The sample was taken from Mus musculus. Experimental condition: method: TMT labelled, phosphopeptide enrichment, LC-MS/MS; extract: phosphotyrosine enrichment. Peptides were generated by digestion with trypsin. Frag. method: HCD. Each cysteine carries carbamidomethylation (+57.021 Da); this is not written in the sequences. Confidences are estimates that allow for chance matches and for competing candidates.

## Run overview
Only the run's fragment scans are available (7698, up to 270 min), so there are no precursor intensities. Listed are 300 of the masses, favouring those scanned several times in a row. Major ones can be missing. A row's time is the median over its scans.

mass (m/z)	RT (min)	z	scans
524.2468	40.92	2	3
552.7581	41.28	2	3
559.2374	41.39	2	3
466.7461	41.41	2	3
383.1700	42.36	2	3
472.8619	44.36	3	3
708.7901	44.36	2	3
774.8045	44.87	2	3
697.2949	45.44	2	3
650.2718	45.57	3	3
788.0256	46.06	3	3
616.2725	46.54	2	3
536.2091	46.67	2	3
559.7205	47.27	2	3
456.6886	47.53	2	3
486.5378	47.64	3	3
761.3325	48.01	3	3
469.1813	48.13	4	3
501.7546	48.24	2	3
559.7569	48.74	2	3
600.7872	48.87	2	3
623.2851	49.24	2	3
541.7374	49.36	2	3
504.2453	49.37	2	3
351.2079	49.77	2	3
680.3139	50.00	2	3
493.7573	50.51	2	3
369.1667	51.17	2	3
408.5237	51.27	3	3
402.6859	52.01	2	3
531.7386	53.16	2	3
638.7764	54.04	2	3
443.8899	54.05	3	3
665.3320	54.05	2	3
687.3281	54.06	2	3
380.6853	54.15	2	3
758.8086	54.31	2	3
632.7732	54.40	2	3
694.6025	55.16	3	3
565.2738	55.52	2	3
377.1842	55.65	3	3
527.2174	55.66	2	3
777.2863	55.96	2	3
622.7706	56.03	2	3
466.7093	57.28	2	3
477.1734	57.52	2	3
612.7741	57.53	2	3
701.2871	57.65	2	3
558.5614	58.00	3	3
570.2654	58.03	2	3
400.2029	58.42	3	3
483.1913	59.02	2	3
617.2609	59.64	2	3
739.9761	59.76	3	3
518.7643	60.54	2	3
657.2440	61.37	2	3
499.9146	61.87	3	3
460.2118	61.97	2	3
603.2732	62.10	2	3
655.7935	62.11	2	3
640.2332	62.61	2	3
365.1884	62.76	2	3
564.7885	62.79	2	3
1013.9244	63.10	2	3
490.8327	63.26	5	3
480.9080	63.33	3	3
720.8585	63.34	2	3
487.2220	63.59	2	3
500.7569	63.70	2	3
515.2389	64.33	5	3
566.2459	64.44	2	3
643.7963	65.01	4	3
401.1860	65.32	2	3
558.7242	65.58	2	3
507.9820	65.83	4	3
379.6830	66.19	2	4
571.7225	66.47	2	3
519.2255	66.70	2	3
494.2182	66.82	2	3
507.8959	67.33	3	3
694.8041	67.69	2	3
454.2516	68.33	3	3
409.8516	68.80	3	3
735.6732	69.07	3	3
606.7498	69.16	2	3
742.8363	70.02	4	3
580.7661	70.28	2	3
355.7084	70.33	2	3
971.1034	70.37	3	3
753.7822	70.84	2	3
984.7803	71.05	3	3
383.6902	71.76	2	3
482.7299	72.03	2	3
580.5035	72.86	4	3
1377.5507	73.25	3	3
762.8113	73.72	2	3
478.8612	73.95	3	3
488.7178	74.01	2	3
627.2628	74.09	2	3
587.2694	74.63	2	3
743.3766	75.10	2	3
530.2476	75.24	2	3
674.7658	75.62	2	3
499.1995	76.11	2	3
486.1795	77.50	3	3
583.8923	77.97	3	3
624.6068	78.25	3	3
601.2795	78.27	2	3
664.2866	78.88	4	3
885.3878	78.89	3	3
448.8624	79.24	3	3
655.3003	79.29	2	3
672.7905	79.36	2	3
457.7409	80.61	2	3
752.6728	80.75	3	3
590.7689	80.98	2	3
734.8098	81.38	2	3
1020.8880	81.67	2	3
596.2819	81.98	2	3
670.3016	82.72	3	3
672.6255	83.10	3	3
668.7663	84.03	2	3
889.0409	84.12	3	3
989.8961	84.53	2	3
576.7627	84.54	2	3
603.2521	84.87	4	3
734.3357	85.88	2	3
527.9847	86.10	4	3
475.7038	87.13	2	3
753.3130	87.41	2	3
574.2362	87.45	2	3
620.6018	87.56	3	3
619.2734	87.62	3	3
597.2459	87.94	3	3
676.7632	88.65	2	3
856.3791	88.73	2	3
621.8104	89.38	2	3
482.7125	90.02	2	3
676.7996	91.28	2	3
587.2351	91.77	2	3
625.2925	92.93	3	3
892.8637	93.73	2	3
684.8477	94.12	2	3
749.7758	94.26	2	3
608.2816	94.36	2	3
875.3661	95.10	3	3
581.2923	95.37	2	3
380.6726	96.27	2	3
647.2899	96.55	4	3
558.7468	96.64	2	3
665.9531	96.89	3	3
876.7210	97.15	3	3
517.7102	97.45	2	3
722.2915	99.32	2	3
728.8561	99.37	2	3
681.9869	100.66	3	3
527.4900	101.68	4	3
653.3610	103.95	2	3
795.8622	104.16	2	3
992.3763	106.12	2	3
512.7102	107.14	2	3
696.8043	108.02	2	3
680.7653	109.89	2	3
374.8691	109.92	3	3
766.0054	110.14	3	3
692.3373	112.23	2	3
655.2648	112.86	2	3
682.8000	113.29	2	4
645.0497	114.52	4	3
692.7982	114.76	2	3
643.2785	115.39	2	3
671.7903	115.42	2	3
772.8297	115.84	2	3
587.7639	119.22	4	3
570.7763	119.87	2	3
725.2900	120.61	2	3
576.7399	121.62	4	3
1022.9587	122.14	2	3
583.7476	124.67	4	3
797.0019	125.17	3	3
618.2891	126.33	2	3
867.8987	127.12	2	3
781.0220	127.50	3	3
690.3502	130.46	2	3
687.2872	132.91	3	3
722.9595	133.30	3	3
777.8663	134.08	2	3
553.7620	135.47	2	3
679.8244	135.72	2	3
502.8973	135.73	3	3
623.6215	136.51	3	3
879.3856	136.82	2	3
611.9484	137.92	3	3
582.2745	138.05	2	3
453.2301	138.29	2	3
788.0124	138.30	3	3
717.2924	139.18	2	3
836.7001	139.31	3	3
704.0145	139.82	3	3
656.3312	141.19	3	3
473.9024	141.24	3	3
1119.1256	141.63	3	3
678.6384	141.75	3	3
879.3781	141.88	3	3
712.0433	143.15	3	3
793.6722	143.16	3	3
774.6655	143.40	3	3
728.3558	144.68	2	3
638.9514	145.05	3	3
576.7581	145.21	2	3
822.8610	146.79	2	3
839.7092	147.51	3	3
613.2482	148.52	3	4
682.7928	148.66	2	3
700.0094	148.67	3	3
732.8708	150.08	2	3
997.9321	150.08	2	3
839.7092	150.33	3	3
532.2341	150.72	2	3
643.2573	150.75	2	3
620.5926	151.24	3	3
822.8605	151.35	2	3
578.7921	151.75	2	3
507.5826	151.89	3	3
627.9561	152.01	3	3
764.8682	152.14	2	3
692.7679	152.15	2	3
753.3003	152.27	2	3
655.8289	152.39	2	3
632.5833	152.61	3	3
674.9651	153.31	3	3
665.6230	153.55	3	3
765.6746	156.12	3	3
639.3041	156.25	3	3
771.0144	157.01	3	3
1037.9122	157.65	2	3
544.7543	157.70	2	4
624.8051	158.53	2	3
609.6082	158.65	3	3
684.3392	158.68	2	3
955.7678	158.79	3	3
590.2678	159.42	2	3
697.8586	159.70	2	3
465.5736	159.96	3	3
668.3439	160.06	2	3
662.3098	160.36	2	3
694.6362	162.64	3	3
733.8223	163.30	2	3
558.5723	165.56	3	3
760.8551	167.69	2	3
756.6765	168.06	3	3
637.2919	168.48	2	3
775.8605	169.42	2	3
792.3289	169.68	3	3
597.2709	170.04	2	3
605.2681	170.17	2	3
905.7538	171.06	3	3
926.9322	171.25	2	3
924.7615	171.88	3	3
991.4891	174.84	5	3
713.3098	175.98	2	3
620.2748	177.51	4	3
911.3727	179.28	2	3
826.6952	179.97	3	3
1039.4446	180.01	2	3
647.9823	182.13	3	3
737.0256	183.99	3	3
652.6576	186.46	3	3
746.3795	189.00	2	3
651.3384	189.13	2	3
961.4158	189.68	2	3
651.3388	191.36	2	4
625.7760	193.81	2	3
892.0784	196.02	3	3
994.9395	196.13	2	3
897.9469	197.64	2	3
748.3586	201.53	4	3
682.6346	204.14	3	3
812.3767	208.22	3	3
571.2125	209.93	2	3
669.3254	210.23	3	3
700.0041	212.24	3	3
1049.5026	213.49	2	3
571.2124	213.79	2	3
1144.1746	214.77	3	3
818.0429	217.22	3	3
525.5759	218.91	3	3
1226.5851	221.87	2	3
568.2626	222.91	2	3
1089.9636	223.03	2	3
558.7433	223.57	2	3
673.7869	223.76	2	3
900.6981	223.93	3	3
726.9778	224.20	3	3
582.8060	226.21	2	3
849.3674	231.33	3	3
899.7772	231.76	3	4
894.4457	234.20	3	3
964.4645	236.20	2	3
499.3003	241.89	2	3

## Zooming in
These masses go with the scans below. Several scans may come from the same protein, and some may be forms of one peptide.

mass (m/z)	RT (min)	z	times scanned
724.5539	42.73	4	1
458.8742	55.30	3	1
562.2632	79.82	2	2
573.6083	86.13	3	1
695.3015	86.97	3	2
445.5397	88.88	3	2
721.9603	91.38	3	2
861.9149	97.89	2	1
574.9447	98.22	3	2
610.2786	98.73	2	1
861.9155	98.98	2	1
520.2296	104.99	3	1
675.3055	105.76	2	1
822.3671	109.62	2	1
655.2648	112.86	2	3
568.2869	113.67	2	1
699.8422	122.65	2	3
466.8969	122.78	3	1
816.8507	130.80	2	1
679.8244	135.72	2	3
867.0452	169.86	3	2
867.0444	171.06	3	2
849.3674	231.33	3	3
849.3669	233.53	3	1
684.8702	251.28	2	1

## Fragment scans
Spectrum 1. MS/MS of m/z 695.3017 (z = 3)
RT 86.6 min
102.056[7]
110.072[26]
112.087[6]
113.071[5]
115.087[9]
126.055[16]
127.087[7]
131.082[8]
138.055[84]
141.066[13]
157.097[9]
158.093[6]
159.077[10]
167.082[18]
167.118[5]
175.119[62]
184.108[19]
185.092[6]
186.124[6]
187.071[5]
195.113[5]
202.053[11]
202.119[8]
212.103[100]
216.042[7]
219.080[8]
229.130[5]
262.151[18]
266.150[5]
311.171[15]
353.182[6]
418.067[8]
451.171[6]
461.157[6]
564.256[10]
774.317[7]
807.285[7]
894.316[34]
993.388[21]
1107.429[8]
Peak assignments: {"immonium H": 110.07, "immonium R-NH3": 112.09, "y1-NH3": 158.09, "y1": 175.12, "immonium Y(ph)": 216.04, "b2": 219.08, "y2": 262.15}
Likeliest peptide: AM[+15.9949]PPPSPSLHY[+79.9663]STLSCSR [40%]; AM[+15.9949]PPPS[+79.9663]PSLHYSTLSCSR [5%]; AM[+15.9949]PPPSPSLHYS[+79.9663]TLSCSR [5%]
Protein: Protein shisa-7 (Shisa7, Q8C3Q5), if the peptide is right

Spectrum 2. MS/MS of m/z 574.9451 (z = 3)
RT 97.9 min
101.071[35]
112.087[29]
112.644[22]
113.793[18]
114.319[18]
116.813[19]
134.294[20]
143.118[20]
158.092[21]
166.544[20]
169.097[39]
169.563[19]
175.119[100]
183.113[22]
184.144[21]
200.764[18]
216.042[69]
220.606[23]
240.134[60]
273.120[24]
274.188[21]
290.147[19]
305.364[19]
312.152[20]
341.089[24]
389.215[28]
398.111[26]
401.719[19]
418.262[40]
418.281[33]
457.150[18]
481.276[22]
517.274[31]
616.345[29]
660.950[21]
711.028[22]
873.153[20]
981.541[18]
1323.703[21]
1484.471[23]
Peak assignments: {"immonium Q": 101.07, "immonium R-NH3": 112.09, "y1-NH3": 158.09, "b2": 169.10, "y1": 175.12, "immonium Y(ph)": 216.04, "b3": 240.13, "y2-NH3": 273.12, "y2": 290.15, "y3": 389.22, "internal GPY[+79.9663]": 398.11, "b6": 481.28, "y4": 517.27, "y5": 616.35}
Likeliest peptide: APAAIGPY[+79.9663]SQAVQVDR [70%]; APAAIGPYS[+79.9663]QAVQVDR [30%]
Protein: 2-iminobutanoate/2-iminopropanoate deaminase (Rida, P52760)

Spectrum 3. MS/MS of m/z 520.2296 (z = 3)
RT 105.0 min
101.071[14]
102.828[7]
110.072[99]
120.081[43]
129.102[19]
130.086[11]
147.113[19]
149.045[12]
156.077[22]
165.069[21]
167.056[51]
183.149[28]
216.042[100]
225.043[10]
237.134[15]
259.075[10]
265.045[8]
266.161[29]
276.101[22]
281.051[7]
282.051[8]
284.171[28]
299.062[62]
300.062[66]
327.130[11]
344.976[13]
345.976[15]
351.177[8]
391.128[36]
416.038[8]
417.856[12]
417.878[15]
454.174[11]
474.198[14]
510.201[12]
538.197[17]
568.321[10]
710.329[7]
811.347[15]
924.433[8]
Peak assignments: {"immonium Q": 101.07, "immonium H": 110.07, "immonium F": 120.08, "y1-H2O": 129.10, "y1-NH3": 130.09, "y1": 147.11, "immonium Y(ph)": 216.04, "b2-NH3": 259.08, "y2-H2O": 266.16, "b2": 276.10, "y2": 284.17, "b3-CH4SO": 327.13, "internal NVH": 351.18, "b3": 391.13, "internal PIY[+79.9663]": 454.17, "b4-CH4SO": 474.20, "a4": 510.20, "b4": 538.20, "y5": 568.32, "y6": 811.35, "y7": 924.43}
Likeliest peptide: M[+15.9949]QDFPIY[+79.9663]ANVHK [99%]
Protein: Arf-GAP with Rho-GAP domain, ANK repeat and PH domain-containing protein 2 (Arap2, Q8BZ05)

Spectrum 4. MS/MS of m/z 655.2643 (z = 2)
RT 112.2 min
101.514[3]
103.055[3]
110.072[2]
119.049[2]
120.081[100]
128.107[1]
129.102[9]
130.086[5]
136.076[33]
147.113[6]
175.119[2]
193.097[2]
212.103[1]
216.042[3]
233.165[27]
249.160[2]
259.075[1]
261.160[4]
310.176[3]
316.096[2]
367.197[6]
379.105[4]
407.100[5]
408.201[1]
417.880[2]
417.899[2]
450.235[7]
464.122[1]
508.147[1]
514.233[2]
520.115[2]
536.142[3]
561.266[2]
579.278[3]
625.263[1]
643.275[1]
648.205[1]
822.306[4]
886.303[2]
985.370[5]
Peak assignments: {"immonium F": 120.08, "y1-H2O": 129.10, "y1-NH3": 130.09, "immonium Y": 136.08, "y1": 147.11, "immonium Y(ph)": 216.04, "a2": 233.17, "b2": 261.16, "y2": 310.18, "y3": 367.20, "internal YY[+79.9663]-CO": 379.11, "internal YY[+79.9663]": 407.10, "y4-CH4SO": 450.24, "y4": 514.23, "internal Y[+79.9663]EM[+15.9949]": 520.12, "internal YY[+79.9663]E": 536.14, "y5-CH4SO": 579.28, "y5-H2O": 625.26, "y5": 643.28, "y6-CH4SO": 822.31, "y6": 886.30, "y7-CH4SO": 985.37}
Likeliest peptide: FLYY[+79.9663]EM[+15.9949]GYK [95%]; FLY[+79.9663]YEM[+15.9949]GYK [5%]
Protein: Glycerol-3-phosphate dehydrogenase, mitochondrial (Gpd2, Q64521)

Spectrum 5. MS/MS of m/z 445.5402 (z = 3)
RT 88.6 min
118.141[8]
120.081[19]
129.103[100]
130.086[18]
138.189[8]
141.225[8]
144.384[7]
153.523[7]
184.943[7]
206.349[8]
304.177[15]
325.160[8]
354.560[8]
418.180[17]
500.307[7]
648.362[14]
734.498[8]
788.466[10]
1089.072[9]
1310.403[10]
Peak assignments: no ion series assigned
Likeliest peptide: no confident match

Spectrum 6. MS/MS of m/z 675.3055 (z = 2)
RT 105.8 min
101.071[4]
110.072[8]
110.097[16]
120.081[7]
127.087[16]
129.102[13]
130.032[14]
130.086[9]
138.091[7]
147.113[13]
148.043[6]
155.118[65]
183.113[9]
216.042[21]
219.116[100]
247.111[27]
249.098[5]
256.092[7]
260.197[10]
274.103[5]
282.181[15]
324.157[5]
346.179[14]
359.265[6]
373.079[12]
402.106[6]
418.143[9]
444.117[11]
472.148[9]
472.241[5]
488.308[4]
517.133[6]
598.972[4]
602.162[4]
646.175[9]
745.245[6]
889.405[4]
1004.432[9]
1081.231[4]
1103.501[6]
Peak assignments: {"y1-H2O": 129.10, "y1-NH3": 130.09, "y1": 147.11, "b2-CH4SO": 183.11, "immonium Y(ph)": 216.04, "a2": 219.12, "b2": 247.11, "internal DSA-H2O": 256.09, "y2": 260.20, "internal DSA": 274.10, "b3-CH4SO": 282.18, "b3": 346.18, "y3": 359.27, "internal SAY[+79.9663]": 402.11, "internal AY[+79.9663]E": 444.12, "internal Y[+79.9663]EV": 472.15, "y4": 488.31, "internal DSAY[+79.9663]": 517.13, "y7": 889.41, "y8": 1004.43, "y9": 1103.50}
Likeliest peptide: M[+15.9949]VVDSAY[+79.9663]EVIK [95%]
Protein: L-lactate dehydrogenase B chain (Ldhb, P16125)

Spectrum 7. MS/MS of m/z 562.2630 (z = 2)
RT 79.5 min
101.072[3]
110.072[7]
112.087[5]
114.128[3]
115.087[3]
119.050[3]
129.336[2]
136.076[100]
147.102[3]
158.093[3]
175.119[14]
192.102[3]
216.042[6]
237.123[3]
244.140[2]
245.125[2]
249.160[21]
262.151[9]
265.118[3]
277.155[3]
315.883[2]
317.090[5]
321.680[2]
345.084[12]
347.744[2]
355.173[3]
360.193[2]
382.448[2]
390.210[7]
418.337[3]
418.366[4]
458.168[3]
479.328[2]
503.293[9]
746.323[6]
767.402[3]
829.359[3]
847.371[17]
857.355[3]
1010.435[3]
Peak assignments: {"immonium Q": 101.07, "immonium R-NH3": 112.09, "immonium Y": 136.08, "y1-NH3": 158.09, "y1": 175.12, "immonium Y(ph)": 216.04, "internal YT-CO": 237.12, "y2-H2O": 244.14, "y2-NH3": 245.13, "a2": 249.16, "y2": 262.15, "internal YT": 265.12, "b2": 277.16, "internal TY[+79.9663]-CO": 317.09, "internal TY[+79.9663]": 345.08, "b3-H2O": 360.19, "y3": 390.21, "internal TY[+79.9663]I": 458.17, "y4": 503.29, "y5": 746.32, "y6-H2O": 829.36, "y6": 847.37, "y7": 1010.44}
Likeliest peptide: LYTY[+79.9663]IQSR [99%]
Protein: Dual specificity tyrosine-phosphorylation-regulated kinase 3 (Dyrk3, Q922Y0)

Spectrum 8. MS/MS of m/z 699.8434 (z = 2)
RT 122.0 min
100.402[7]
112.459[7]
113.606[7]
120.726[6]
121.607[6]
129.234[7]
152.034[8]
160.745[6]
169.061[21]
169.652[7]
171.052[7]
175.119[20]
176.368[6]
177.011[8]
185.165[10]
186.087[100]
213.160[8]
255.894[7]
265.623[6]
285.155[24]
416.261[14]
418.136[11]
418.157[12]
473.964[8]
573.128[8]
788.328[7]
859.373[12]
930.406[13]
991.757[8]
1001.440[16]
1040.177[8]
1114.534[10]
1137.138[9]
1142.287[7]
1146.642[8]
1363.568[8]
Peak assignments: {"b2-NH3": 169.06, "y1": 175.12, "internal VL-CO": 185.17, "b2": 186.09, "internal VL": 213.16, "b3": 285.16, "y3": 416.26, "y5": 788.33, "y6": 859.37, "y7": 930.41, "y8": 1001.44, "y9": 1114.53}
Likeliest peptide: GQVLAAAY[+79.9663]ELQR [99%]
Protein: Spectrin beta chain (Sptbn2, Q68FG2)

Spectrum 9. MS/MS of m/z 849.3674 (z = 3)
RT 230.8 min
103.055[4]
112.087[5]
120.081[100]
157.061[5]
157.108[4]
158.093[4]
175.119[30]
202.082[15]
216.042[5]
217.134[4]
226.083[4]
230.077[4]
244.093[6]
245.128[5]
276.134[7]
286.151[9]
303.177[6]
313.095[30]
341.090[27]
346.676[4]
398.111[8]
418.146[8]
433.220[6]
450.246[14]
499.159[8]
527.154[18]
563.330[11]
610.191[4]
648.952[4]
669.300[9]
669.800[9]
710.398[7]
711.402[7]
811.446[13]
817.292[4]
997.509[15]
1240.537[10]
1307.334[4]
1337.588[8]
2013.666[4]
Peak assignments: {"immonium R-NH3": 112.09, "immonium F": 120.08, "y1-H2O": 157.11, "y1-NH3": 158.09, "y1": 175.12, "b2": 202.08, "immonium Y(ph)": 216.04, "internal FP-CO": 217.13, "internal NE-H2O": 226.08, "internal DN": 230.08, "internal NE": 244.09, "internal FP": 245.13, "internal FQ": 276.13, "y2-NH3": 286.15, "y2": 303.18, "internal PY[+79.9663]-CO": 313.10, "internal PY[+79.9663]": 341.09, "internal PY[+79.9663]G": 398.11, "y3-NH3": 433.22, "y3": 450.25, "internal PY[+79.9663]GE": 527.15, "y4": 563.33, "y10^2+": 669.30, "y10^2+ iso1": 669.80, "y5": 710.40, "y6": 811.45, "y8": 997.51, "y9": 1240.54, "y10": 1337.59}
Likeliest peptide: NSNEDNSTSIFPY[+79.9663]GETFLFQR [99%]
Protein: Arf-GAP with Rho-GAP domain, ANK repeat and PH domain-containing protein 2 (Arap2, Q8BZ05)

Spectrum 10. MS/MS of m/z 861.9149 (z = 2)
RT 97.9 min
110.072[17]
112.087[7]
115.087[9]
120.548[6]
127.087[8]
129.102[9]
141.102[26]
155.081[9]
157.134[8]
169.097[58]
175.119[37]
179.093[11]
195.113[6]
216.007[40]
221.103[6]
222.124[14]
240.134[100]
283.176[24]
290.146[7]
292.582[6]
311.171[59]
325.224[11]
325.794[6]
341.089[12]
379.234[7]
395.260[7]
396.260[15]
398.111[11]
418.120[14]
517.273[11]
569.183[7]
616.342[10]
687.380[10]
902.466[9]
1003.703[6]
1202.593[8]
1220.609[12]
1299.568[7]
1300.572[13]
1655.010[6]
Peak assignments: {"immonium R-NH3": 112.09, "internal GP-CO": 127.09, "a2": 141.10, "internal GP": 155.08, "b2": 169.10, "y1": 175.12, "b3-H2O": 222.12, "b3": 240.13, "a4": 283.18, "y2": 290.15, "b4": 311.17, "internal PY[+79.9663]": 341.09, "internal GPY[+79.9663]": 398.11, "y4": 517.27, "y5": 616.34, "y6": 687.38, "y8": 902.47, "y11": 1299.57}
Likeliest peptide: APAAIGPY[+79.9663]SQAVQVDR [98%]
Protein: 2-iminobutanoate/2-iminopropanoate deaminase (Rida, P52760)

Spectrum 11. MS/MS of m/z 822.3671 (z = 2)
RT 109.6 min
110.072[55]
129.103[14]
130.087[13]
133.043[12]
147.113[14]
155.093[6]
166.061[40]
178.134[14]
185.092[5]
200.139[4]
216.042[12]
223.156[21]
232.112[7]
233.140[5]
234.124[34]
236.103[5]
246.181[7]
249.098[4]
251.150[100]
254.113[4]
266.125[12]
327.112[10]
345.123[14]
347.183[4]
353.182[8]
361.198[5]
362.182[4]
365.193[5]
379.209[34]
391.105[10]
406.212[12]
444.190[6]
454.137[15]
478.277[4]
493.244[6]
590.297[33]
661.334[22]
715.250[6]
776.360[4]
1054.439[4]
Peak assignments: {"immonium H": 110.07, "y1-H2O": 129.10, "y1-NH3": 130.09, "immonium C(cam)": 133.04, "y1": 147.11, "internal PS": 185.09, "immonium Y(ph)": 216.04, "a2": 223.16, "b2-H2O": 233.14, "y2": 246.18, "b2": 251.15, "internal HQ": 266.13, "internal PSC-H2O": 327.11, "internal PSC": 345.12, "b3-H2O": 361.20, "b3-NH3": 362.18, "internal HQV": 365.19, "b3": 379.21, "internal Y[+79.9663]F": 391.11, "y3": 406.21, "internal PSCV": 444.19, "b4": 478.28, "y4": 493.24, "y5": 590.30, "y6": 661.33, "y7": 776.36, "b8": 1054.44}
Likeliest peptide: LHQVY[+79.9663]FDAPSCVK [99%]
Protein: Synaptophysin (Syp, Q62277)

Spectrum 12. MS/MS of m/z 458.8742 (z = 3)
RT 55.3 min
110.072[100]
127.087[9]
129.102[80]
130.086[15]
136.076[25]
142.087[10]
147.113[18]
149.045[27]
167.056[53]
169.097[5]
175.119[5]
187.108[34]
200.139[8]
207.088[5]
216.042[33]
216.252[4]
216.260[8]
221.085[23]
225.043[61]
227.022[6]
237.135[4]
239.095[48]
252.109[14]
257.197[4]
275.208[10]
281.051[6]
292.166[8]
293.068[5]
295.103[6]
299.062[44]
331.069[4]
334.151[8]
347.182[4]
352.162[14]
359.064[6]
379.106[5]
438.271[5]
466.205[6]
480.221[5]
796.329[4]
Peak assignments: {"immonium H": 110.07, "y1-H2O": 129.10, "y1-NH3": 130.09, "immonium Y": 136.08, "y1": 147.11, "a2": 187.11, "immonium Y(ph)": 216.04, "y2-H2O": 257.20, "y2": 275.21, "b3-H2O": 334.15, "b3": 352.16, "y3": 438.27, "b4": 466.21, "internal HNLD": 480.22, "y5": 796.33}
Likeliest peptide: DVHNLDY[+79.9663]YKK [90%]; DVHNLDYY[+79.9663]KK [5%]
Protein: Fibroblast growth factor receptor 3 (Fgfr3, Q61851)

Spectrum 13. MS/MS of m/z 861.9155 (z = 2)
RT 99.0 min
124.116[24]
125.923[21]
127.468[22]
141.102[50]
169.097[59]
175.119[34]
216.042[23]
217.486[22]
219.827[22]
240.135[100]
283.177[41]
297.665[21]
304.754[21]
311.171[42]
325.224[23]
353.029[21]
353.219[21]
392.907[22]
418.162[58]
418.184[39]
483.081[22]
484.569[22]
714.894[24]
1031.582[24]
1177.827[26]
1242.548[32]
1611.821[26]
Same precursor as scan 10. The peaks in common include that scan's b2, b3, b4 and y1.
Peak assignments: {"a2": 141.10, "b2": 169.10, "y1": 175.12, "immonium Y(ph)": 216.04, "b3": 240.14, "a4": 283.18, "b4": 311.17, "internal PAAI": 353.22, "y10": 1242.55}
Likeliest peptide: APAAIGPY[+79.9663]SQAVQVDR [85%]; APAAIGPYS[+79.9663]QAVQVDR [5%]
Protein: 2-iminobutanoate/2-iminopropanoate deaminase (Rida, P52760)

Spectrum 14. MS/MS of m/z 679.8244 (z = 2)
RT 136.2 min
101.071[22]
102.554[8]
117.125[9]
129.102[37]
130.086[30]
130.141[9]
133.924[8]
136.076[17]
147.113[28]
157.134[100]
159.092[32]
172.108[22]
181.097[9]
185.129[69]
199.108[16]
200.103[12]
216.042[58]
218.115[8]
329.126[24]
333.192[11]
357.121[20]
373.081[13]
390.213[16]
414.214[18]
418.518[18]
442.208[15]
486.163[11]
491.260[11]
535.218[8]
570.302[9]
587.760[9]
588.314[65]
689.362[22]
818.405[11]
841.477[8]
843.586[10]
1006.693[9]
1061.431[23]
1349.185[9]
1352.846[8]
Peak assignments: {"y1-H2O": 129.10, "y1-NH3": 130.09, "immonium Y": 136.08, "y1": 147.11, "a2": 157.13, "immonium W": 159.09, "internal TP-H2O": 181.10, "b2": 185.13, "internal TP": 199.11, "immonium Y(ph)": 216.04, "internal LY[+79.9663]-CO": 329.13, "y2": 333.19, "internal LY[+79.9663]": 357.12, "internal Y[+79.9663]E": 373.08, "y3": 390.21, "internal PTGW": 442.21, "internal LY[+79.9663]E": 486.16, "y4": 491.26, "y5-H2O": 570.30, "y9^2+": 587.76, "y5": 588.31, "y6": 689.36, "y7": 818.41, "y8": 1061.43}
Likeliest peptide: IALY[+79.9663]ETPTGWK [99%]
Protein: Phosphoglucomutase-1 (Pgm1, Q9D0F9)

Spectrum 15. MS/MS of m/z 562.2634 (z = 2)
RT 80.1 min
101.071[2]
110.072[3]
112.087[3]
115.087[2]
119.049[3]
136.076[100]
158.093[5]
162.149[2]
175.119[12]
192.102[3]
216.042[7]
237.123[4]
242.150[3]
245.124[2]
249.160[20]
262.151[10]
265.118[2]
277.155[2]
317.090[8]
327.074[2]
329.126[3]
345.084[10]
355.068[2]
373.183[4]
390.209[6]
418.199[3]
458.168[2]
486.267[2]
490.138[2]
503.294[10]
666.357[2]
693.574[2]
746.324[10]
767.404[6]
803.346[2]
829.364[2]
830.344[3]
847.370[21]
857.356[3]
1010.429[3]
The same precursor as scan 7. Recurring here: that scan's b2, y1, y2, y3, y4, y5, y6 and y7.
Peak assignments: {"immonium Q": 101.07, "immonium R-NH3": 112.09, "immonium Y": 136.08, "y1-NH3": 158.09, "y1": 175.12, "immonium Y(ph)": 216.04, "internal YT-CO": 237.12, "internal IQ": 242.15, "y2-NH3": 245.12, "a2": 249.16, "y2": 262.15, "internal YT": 265.12, "b2": 277.16, "internal TY[+79.9663]-CO": 317.09, "internal TY[+79.9663]-H2O": 327.07, "internal TY[+79.9663]": 345.08, "y3-NH3": 373.18, "y3": 390.21, "internal TY[+79.9663]I": 458.17, "y4-NH3": 486.27, "y4": 503.29, "y5": 746.32, "y6-H2O": 829.36, "y6-NH3": 830.34, "y6": 847.37, "y7": 1010.43}
Likeliest peptide: LYTY[+79.9663]IQSR [95%]
Protein: Dual specificity tyrosine-phosphorylation-regulated kinase 3 (Dyrk3, Q922Y0)

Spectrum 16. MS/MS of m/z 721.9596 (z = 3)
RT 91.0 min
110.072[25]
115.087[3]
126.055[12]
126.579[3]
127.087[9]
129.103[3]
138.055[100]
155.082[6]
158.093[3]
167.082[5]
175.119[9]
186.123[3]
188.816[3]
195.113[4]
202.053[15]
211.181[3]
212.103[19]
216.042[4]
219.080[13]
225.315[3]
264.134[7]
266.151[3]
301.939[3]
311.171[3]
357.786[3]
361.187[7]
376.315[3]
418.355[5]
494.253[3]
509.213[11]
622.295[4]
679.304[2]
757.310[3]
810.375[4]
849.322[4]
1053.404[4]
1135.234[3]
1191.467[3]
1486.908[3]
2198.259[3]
Peak assignments: {"immonium H": 110.07, "b2-CH4SO": 155.08, "y1-NH3": 158.09, "y1": 175.12, "immonium Y(ph)": 216.04, "b2": 219.08, "y4": 509.21, "y5": 622.30, "y7": 810.38, "y8": 1053.40}
Likeliest peptide: AM[+15.9949]PPPS[+79.9663]PSLHY[+79.9663]STLSCSR [70%]; AM[+15.9949]PPPSPS[+79.9663]LHY[+79.9663]STLSCSR [20%]
Protein: Protein shisa-7 (Shisa7, Q8C3Q5)

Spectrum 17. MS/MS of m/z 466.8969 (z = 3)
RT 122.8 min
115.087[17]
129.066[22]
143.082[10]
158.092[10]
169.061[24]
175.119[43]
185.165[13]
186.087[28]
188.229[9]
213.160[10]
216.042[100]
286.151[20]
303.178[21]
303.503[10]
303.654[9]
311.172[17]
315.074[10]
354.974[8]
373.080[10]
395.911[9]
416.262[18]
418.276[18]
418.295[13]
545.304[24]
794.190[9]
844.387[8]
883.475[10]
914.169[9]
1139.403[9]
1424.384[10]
The same neutral mass as scan 8, in a different charge state. The peaks in common include that scan's b2, y1 and y3.
Peak assignments: {"a2": 158.09, "b2-NH3": 169.06, "y1": 175.12, "b2": 186.09, "immonium Y(ph)": 216.04, "y2-NH3": 286.15, "y2": 303.18, "y3": 416.26, "y4": 545.30}
Likeliest peptide: GQVLAAAY[+79.9663]ELQR [90%]
Protein: Spectrin beta chain (Sptbn2, Q68FG2)

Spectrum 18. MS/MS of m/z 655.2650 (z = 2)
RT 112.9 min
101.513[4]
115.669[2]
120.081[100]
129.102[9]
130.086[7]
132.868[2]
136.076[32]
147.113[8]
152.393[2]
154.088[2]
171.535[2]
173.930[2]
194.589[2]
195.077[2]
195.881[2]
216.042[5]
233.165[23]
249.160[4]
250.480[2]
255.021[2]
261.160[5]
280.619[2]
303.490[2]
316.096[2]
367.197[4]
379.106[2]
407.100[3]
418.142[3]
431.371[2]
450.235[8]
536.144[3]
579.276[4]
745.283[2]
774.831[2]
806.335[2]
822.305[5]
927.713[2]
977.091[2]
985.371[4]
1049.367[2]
Same precursor as scan 4. A modification may sit on another residue here, which would move the fragments between the two sites. Shared peaks include scan 4's b2, y1 and y3.
Peak assignments: {"immonium F": 120.08, "y1-H2O": 129.10, "y1-NH3": 130.09, "immonium Y": 136.08, "y1": 147.11, "immonium Y(ph)": 216.04, "a2": 233.17, "b2": 261.16, "y3": 367.20, "internal Y[+79.9663]Y-CO": 379.11, "internal Y[+79.9663]Y": 407.10, "y4-CH4SO": 450.24, "internal Y[+79.9663]YE": 536.14, "y5-CH4SO": 579.28, "y6": 806.34, "y7-CH4SO": 985.37, "y7": 1049.37}
Likeliest peptide: FLY[+79.9663]YEM[+15.9949]GYK [90%]
Protein: Glycerol-3-phosphate dehydrogenase, mitochondrial (Gpd2, Q64521)

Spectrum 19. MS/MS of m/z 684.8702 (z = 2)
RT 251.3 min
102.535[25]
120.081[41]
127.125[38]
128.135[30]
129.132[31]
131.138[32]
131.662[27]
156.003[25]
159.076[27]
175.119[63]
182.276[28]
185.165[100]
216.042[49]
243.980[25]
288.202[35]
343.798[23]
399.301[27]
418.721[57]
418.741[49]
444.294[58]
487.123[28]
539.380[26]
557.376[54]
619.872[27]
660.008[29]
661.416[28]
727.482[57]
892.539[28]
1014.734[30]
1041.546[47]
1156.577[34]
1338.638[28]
Peak assignments: {"y1": 175.12, "a2": 185.17, "immonium Y(ph)": 216.04, "y2": 288.20, "y4": 444.29, "internal DAY[+79.9663]G": 487.12, "y5": 557.38, "y7": 727.48, "y9": 1041.55, "y10": 1156.58}
Likeliest peptide: VLDAY[+79.9663]GLLGVLR [99%]
Protein: Synaptojanin-1 (Synj1, Q8CHC4)

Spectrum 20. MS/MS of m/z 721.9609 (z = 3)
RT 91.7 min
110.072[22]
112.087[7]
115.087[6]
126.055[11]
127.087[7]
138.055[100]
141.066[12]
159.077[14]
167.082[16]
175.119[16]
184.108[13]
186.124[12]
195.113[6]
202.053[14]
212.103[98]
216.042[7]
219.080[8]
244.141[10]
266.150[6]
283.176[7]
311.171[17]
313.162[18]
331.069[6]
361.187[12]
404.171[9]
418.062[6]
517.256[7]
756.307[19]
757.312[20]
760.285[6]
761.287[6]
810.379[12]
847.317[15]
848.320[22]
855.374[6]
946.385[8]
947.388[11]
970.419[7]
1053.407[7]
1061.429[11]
Peak assignments: {"immonium H": 110.07, "immonium R-NH3": 112.09, "y1": 175.12, "immonium Y(ph)": 216.04, "b2": 219.08, "y2-H2O": 244.14, "y3-H2O": 404.17, "y7": 810.38, "b17-H3PO4^2+": 946.39, "y8": 1053.41}
Likeliest peptide: AM[+15.9949]PPPS[+79.9663]PSLHY[+79.9663]STLSCSR [35%]; AM[+15.9949]PPPSPS[+79.9663]LHY[+79.9663]STLSCSR [15%]
Protein: Protein shisa-7 (Shisa7, Q8C3Q5), if the peptide is right

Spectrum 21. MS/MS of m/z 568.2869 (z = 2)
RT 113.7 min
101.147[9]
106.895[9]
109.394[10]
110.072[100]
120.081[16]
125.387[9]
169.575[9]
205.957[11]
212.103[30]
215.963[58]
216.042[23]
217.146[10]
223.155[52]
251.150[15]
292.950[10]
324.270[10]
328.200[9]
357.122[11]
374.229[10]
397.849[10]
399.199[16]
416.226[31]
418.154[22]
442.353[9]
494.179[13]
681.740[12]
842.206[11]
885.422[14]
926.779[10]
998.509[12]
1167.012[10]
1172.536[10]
Peak assignments: {"immonium H": 110.07, "immonium Y(ph)": 216.04, "a2": 223.16, "b2": 251.15, "internal IY[+79.9663]": 357.12, "y4-NH3": 399.20, "y4": 416.23, "b3": 494.18, "y7": 885.42, "y8": 998.51}
Likeliest peptide: HIY[+79.9663]LLPSGR [99%]
Protein: Aspartate aminotransferase, cytoplasmic (Got1, P05201)

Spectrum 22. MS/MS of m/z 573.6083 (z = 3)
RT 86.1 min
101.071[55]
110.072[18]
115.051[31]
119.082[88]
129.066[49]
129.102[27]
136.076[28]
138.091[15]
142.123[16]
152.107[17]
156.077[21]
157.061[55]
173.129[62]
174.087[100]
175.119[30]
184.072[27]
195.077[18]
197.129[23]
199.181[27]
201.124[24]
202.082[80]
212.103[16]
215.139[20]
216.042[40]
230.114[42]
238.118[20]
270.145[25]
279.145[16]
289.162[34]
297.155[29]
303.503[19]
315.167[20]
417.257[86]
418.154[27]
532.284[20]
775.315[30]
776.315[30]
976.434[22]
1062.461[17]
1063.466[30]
Peak assignments: {"immonium Q": 101.07, "y1-H2O": 129.10, "immonium Y": 136.08, "a2": 174.09, "b2-H2O": 184.07, "b2": 202.08, "immonium Y(ph)": 216.04, "b3-H2O": 297.16, "b3": 315.17, "y3": 417.26, "y4": 532.28, "y5": 775.32, "y5 iso1": 776.32, "y8": 1062.46}
Likeliest peptide: NSILTQSSIY[+79.9663]DNRK [90%]
Protein: Arf-GAP with Rho-GAP domain, ANK repeat and PH domain-containing protein 2 (Arap2, Q8BZ05)

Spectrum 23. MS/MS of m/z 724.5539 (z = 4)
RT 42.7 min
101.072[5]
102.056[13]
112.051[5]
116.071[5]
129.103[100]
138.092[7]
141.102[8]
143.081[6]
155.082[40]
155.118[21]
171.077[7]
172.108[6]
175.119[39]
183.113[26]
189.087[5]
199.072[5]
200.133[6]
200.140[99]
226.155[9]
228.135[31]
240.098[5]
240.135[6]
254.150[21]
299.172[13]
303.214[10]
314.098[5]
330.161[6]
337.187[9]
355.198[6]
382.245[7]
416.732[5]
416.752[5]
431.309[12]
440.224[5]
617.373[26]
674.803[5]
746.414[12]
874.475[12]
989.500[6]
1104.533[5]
Peak assignments: {"immonium Q": 101.07, "immonium E": 102.06, "internal PG": 155.08, "y1": 175.12, "a2": 200.14, "internal KP": 226.16, "b2": 228.14, "b5-NH3^2+": 254.15, "b3": 299.17, "y2": 303.21, "internal PGVT": 355.20, "internal KPGV": 382.25, "y3": 431.31, "y5": 617.37, "y11^2+": 674.80, "y6": 746.41, "y7": 874.48, "y8": 989.50, "y9": 1104.53}
Likeliest peptide: NLAKPGVTS[+79.9663]TS[+79.9663]DSEDEDDQEGEKKR [15%]; NLAKPGVTS[+79.9663]TSDS[+79.9663]EDEDDQEGEKKR [10%]; NLAKPGVT[+79.9663]STS[+79.9663]DSEDEDDQEGEKKR [10%]; NLAKPGVTSTS[+79.9663]DS[+79.9663]EDEDDQEGEKKR [10%]
Protein: PC4 and SFRS1-interacting protein (Psip1, Q99JF8), if the peptide is right

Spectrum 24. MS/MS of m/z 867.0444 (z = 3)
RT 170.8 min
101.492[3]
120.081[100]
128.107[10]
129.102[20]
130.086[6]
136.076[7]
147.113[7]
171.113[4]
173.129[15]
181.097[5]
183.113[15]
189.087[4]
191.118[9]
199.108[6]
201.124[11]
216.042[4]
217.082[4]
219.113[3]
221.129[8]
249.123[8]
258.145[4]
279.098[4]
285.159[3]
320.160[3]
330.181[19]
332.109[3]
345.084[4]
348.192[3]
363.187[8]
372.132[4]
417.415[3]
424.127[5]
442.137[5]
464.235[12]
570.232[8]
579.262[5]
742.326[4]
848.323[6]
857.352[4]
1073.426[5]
Peak assignments: {"immonium F": 120.08, "y1-H2O": 129.10, "y1-NH3": 130.09, "immonium Y": 136.08, "y1": 147.11, "internal PT-CO": 171.11, "a2": 173.13, "internal PT-H2O": 181.10, "b2-H2O": 183.11, "internal TS": 189.09, "internal FA-CO": 191.12, "internal PT": 199.11, "b2": 201.12, "immonium Y(ph)": 216.04, "internal SE": 217.08, "internal FA": 219.11, "internal TF-CO": 221.13, "internal TF": 249.12, "y2-H2O": 258.15, "internal DY": 279.10, "internal TFA": 320.16, "b3-H2O": 330.18, "internal SED": 332.11, "b3": 348.19, "y3": 363.19, "internal KY[+79.9663]": 372.13, "y4": 464.24, "y5": 579.26, "y6": 742.33, "internal PTYKY[+79.9663]D": 848.32, "y7": 857.35, "y9": 1073.43}
Likeliest peptide: VTFAPTYKY[+79.9663]DLFSEDYDTSEK [50%]; VTFAPTY[+79.9663]KYDLFSEDYDTSEK [35%]
Protein: Synaptojanin-1 (Synj1, Q8CHC4)

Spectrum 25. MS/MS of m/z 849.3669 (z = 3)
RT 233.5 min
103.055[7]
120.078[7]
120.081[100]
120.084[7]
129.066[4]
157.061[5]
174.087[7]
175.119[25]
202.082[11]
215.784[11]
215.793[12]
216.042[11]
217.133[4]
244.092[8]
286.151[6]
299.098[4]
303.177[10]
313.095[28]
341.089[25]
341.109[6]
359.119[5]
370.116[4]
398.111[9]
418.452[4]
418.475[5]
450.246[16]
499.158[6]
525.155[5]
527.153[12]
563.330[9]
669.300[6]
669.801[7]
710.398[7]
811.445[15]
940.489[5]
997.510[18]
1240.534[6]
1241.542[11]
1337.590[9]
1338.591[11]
The same precursor as scan 9, but 3 min later. Recurring here: scan 9's y3, y4, y5, y6, y8, y9, y10 and y10^2+.
Peak assignments: {"immonium F": 120.08, "a2": 174.09, "y1": 175.12, "b2": 202.08, "immonium Y(ph)": 216.04, "internal NE": 244.09, "y2-NH3": 286.15, "b3-NH3": 299.10, "y2": 303.18, "internal PY[+79.9663]-CO": 313.10, "internal PY[+79.9663]": 341.09, "internal NED-H2O": 341.11, "internal NED": 359.12, "internal PY[+79.9663]G": 398.11, "y3": 450.25, "internal PY[+79.9663]GE": 527.15, "y4": 563.33, "y10^2+": 669.30, "y10^2+ iso1": 669.80, "y5": 710.40, "y6": 811.45, "y7": 940.49, "y8": 997.51, "y9": 1240.53, "y10": 1337.59, "y10 iso1": 1338.59}
Likeliest peptide: NSNEDNSTSIFPY[+79.9663]GETFLFQR [99%]
Protein: Arf-GAP with Rho-GAP domain, ANK repeat and PH domain-containing protein 2 (Arap2, Q8BZ05)

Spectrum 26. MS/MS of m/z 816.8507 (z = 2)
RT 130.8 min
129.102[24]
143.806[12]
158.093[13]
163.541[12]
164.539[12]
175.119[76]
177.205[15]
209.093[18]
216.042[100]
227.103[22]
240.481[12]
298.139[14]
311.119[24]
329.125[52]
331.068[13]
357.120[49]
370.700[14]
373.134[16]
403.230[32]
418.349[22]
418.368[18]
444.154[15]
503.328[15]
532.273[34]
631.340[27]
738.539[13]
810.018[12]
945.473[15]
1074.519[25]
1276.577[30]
Peak assignments: {"y1-NH3": 158.09, "y1": 175.12, "immonium Y(ph)": 216.04, "a2": 329.13, "internal Y[+79.9663]S": 331.07, "b2": 357.12, "internal DEQ": 373.13, "y3": 403.23, "b3": 444.15, "y4": 532.27, "y5": 631.34, "y7": 945.47, "y8": 1074.52, "y10": 1276.58}
Likeliest peptide: LY[+79.9663]SDEQWVEVER [99%]
Protein: Copine-6 (Cpne6, Q9Z140)

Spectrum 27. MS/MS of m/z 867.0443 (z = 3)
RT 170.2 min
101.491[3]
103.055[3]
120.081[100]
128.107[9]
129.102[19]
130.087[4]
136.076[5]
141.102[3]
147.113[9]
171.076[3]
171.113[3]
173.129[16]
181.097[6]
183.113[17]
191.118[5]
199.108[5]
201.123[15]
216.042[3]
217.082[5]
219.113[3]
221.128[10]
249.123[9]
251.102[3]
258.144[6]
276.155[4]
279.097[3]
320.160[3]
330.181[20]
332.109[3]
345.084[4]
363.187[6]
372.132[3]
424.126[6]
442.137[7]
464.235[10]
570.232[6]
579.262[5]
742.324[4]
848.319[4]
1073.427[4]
Peak assignments: {"immonium F": 120.08, "y1-H2O": 129.10, "y1-NH3": 130.09, "immonium Y": 136.08, "y1": 147.11, "internal PT-CO": 171.11, "a2": 173.13, "internal PT-H2O": 181.10, "b2-H2O": 183.11, "internal FA-CO": 191.12, "internal PT": 199.11, "b2": 201.12, "immonium Y(ph)": 216.04, "internal SE": 217.08, "internal FA": 219.11, "internal TF-CO": 221.13, "internal TF": 249.12, "internal DY-CO": 251.10, "y2-H2O": 258.14, "y2": 276.16, "internal DY": 279.10, "internal TFA": 320.16, "b3-H2O": 330.18, "internal SED": 332.11, "y3": 363.19, "internal KY[+79.9663]": 372.13, "y4": 464.24, "y5": 579.26, "y6": 742.32, "internal PTYKY[+79.9663]D": 848.32, "y9": 1073.43}
Likeliest peptide: VTFAPTYKY[+79.9663]DLFSEDYDTSEK [50%]; VTFAPTY[+79.9663]KYDLFSEDYDTSEK [30%]
Protein: Synaptojanin-1 (Synj1, Q8CHC4)

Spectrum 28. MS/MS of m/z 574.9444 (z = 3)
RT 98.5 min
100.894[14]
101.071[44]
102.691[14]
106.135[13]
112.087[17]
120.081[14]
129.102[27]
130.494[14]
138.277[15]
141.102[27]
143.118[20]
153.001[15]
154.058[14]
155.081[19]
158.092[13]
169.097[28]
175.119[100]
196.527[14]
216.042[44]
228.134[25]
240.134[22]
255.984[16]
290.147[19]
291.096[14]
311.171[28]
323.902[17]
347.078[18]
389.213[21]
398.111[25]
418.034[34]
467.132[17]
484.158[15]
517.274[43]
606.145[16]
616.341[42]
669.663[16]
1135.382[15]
Same neutral mass as scan 10, at another charge. The peaks in common include that scan's b2, b3, b4, y1, y2, y4 and y5.
Peak assignments: {"immonium Q": 101.07, "immonium R-NH3": 112.09, "a2": 141.10, "y1-NH3": 158.09, "b2": 169.10, "y1": 175.12, "immonium Y(ph)": 216.04, "b3": 240.13, "y2": 290.15, "b4": 311.17, "y3": 389.21, "internal GPY[+79.9663]": 398.11, "y4": 517.27, "y5": 616.34}
Likeliest peptide: APAAIGPY[+79.9663]SQAVQVDR [65%]; APAAIGPYS[+79.9663]QAVQVDR [35%]
Protein: 2-iminobutanoate/2-iminopropanoate deaminase (Rida, P52760)

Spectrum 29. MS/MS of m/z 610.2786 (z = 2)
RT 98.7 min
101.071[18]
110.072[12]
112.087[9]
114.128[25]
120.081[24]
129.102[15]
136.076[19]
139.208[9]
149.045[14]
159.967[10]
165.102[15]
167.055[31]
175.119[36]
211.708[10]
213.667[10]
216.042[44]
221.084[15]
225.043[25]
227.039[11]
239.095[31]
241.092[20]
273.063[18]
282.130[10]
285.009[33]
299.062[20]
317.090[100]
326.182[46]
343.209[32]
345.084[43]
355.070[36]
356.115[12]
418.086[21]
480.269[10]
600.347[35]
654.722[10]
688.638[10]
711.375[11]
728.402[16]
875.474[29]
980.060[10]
Peak assignments: {"immonium Q": 101.07, "immonium R-NH3": 112.09, "immonium F": 120.08, "immonium Y": 136.08, "y1": 175.12, "immonium Y(ph)": 216.04, "a2": 317.09, "y3-NH3": 326.18, "y3": 343.21, "b2": 345.08, "y6": 600.35, "y7-NH3": 711.38, "y7": 728.40, "y8": 875.47}
Likeliest peptide: TY[+79.9663]FQGSLPAR [98%]
Protein: 2-iminobutanoate/2-iminopropanoate deaminase (Rida, P52760)

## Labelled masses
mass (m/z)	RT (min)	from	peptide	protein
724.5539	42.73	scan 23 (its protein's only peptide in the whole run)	NLAKPGVTS[+79.9663]TS[+79.9663]DSEDEDDQEGEKKR (only a guess)	Psip1, if the peptide is right (rests on one peptide)
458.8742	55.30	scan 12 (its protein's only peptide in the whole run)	DVHNLDY[+79.9663]YKK (site uncertain)	Fgfr3 (rests on one peptide)
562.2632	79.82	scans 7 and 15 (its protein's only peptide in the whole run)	LYTY[+79.9663]IQSR	Dyrk3 (rests on one peptide)
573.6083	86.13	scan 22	NSILTQSSIY[+79.9663]DNRK	Arap2
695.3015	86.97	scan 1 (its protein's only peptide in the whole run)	AM[+15.9949]PPPSPSLHY[+79.9663]STLSCSR (only a guess)	Shisa7, if the peptide is right (rests on one peptide)
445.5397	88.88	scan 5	unknown	-
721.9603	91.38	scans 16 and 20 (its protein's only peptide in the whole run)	AM[+15.9949]PPPS[+79.9663]PSLHY[+79.9663]STLSCSR (site uncertain)	Shisa7 (rests on one peptide)
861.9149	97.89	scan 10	APAAIGPY[+79.9663]SQAVQVDR	Rida
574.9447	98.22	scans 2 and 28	APAAIGPY[+79.9663]SQAVQVDR (site uncertain)	Rida
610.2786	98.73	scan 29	TY[+79.9663]FQGSLPAR	Rida
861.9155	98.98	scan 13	APAAIGPY[+79.9663]SQAVQVDR (site uncertain)	Rida
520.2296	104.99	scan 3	M[+15.9949]QDFPIY[+79.9663]ANVHK	Arap2
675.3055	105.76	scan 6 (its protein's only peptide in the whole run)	M[+15.9949]VVDSAY[+79.9663]EVIK	Ldhb (rests on one peptide)
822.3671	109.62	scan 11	LHQVY[+79.9663]FDAPSCVK	Syp
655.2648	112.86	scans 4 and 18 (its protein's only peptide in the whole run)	FLYY[+79.9663]EM[+15.9949]GYK (site uncertain)	Gpd2 (rests on one peptide)
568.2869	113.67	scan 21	HIY[+79.9663]LLPSGR	Got1
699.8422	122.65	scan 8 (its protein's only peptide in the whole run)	GQVLAAAY[+79.9663]ELQR	Sptbn2 (rests on one peptide)
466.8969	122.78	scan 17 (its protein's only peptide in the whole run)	GQVLAAAY[+79.9663]ELQR	Sptbn2 (rests on one peptide)
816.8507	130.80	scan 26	LY[+79.9663]SDEQWVEVER	Cpne6
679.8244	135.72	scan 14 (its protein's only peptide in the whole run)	IALY[+79.9663]ETPTGWK	Pgm1 (rests on one peptide)
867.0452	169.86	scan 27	VTFAPTYKY[+79.9663]DLFSEDYDTSEK (site uncertain)	Synj1
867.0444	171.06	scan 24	VTFAPTYKY[+79.9663]DLFSEDYDTSEK (site uncertain)	Synj1
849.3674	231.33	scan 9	NSNEDNSTSIFPY[+79.9663]GETFLFQR	Arap2
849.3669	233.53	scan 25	NSNEDNSTSIFPY[+79.9663]GETFLFQR	Arap2
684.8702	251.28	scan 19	VLDAY[+79.9663]GLLGVLR	Synj1

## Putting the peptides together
- Scans 2, 10, 13, 28 and 29: 2 peptides of 2-iminobutanoate/2-iminopropanoate deaminase (Rida, P52760). These scans cover residues 14-29 and 98-107 of its 135 residues.
- Scans 3, 9, 22 and 25: 3 peptides of Arf-GAP with Rho-GAP domain, ANK repeat and PH domain-containing protein 2 (Arap2, Q8BZ05). These scans cover residues 71-82, 320-340 and 369-382 of its 1703 residues.
- Scans 19, 24 and 27: 2 peptides of Synaptojanin-1 (Synj1, Q8CHC4). These scans cover residues 56-67 and 778-798 of its 1574 residues.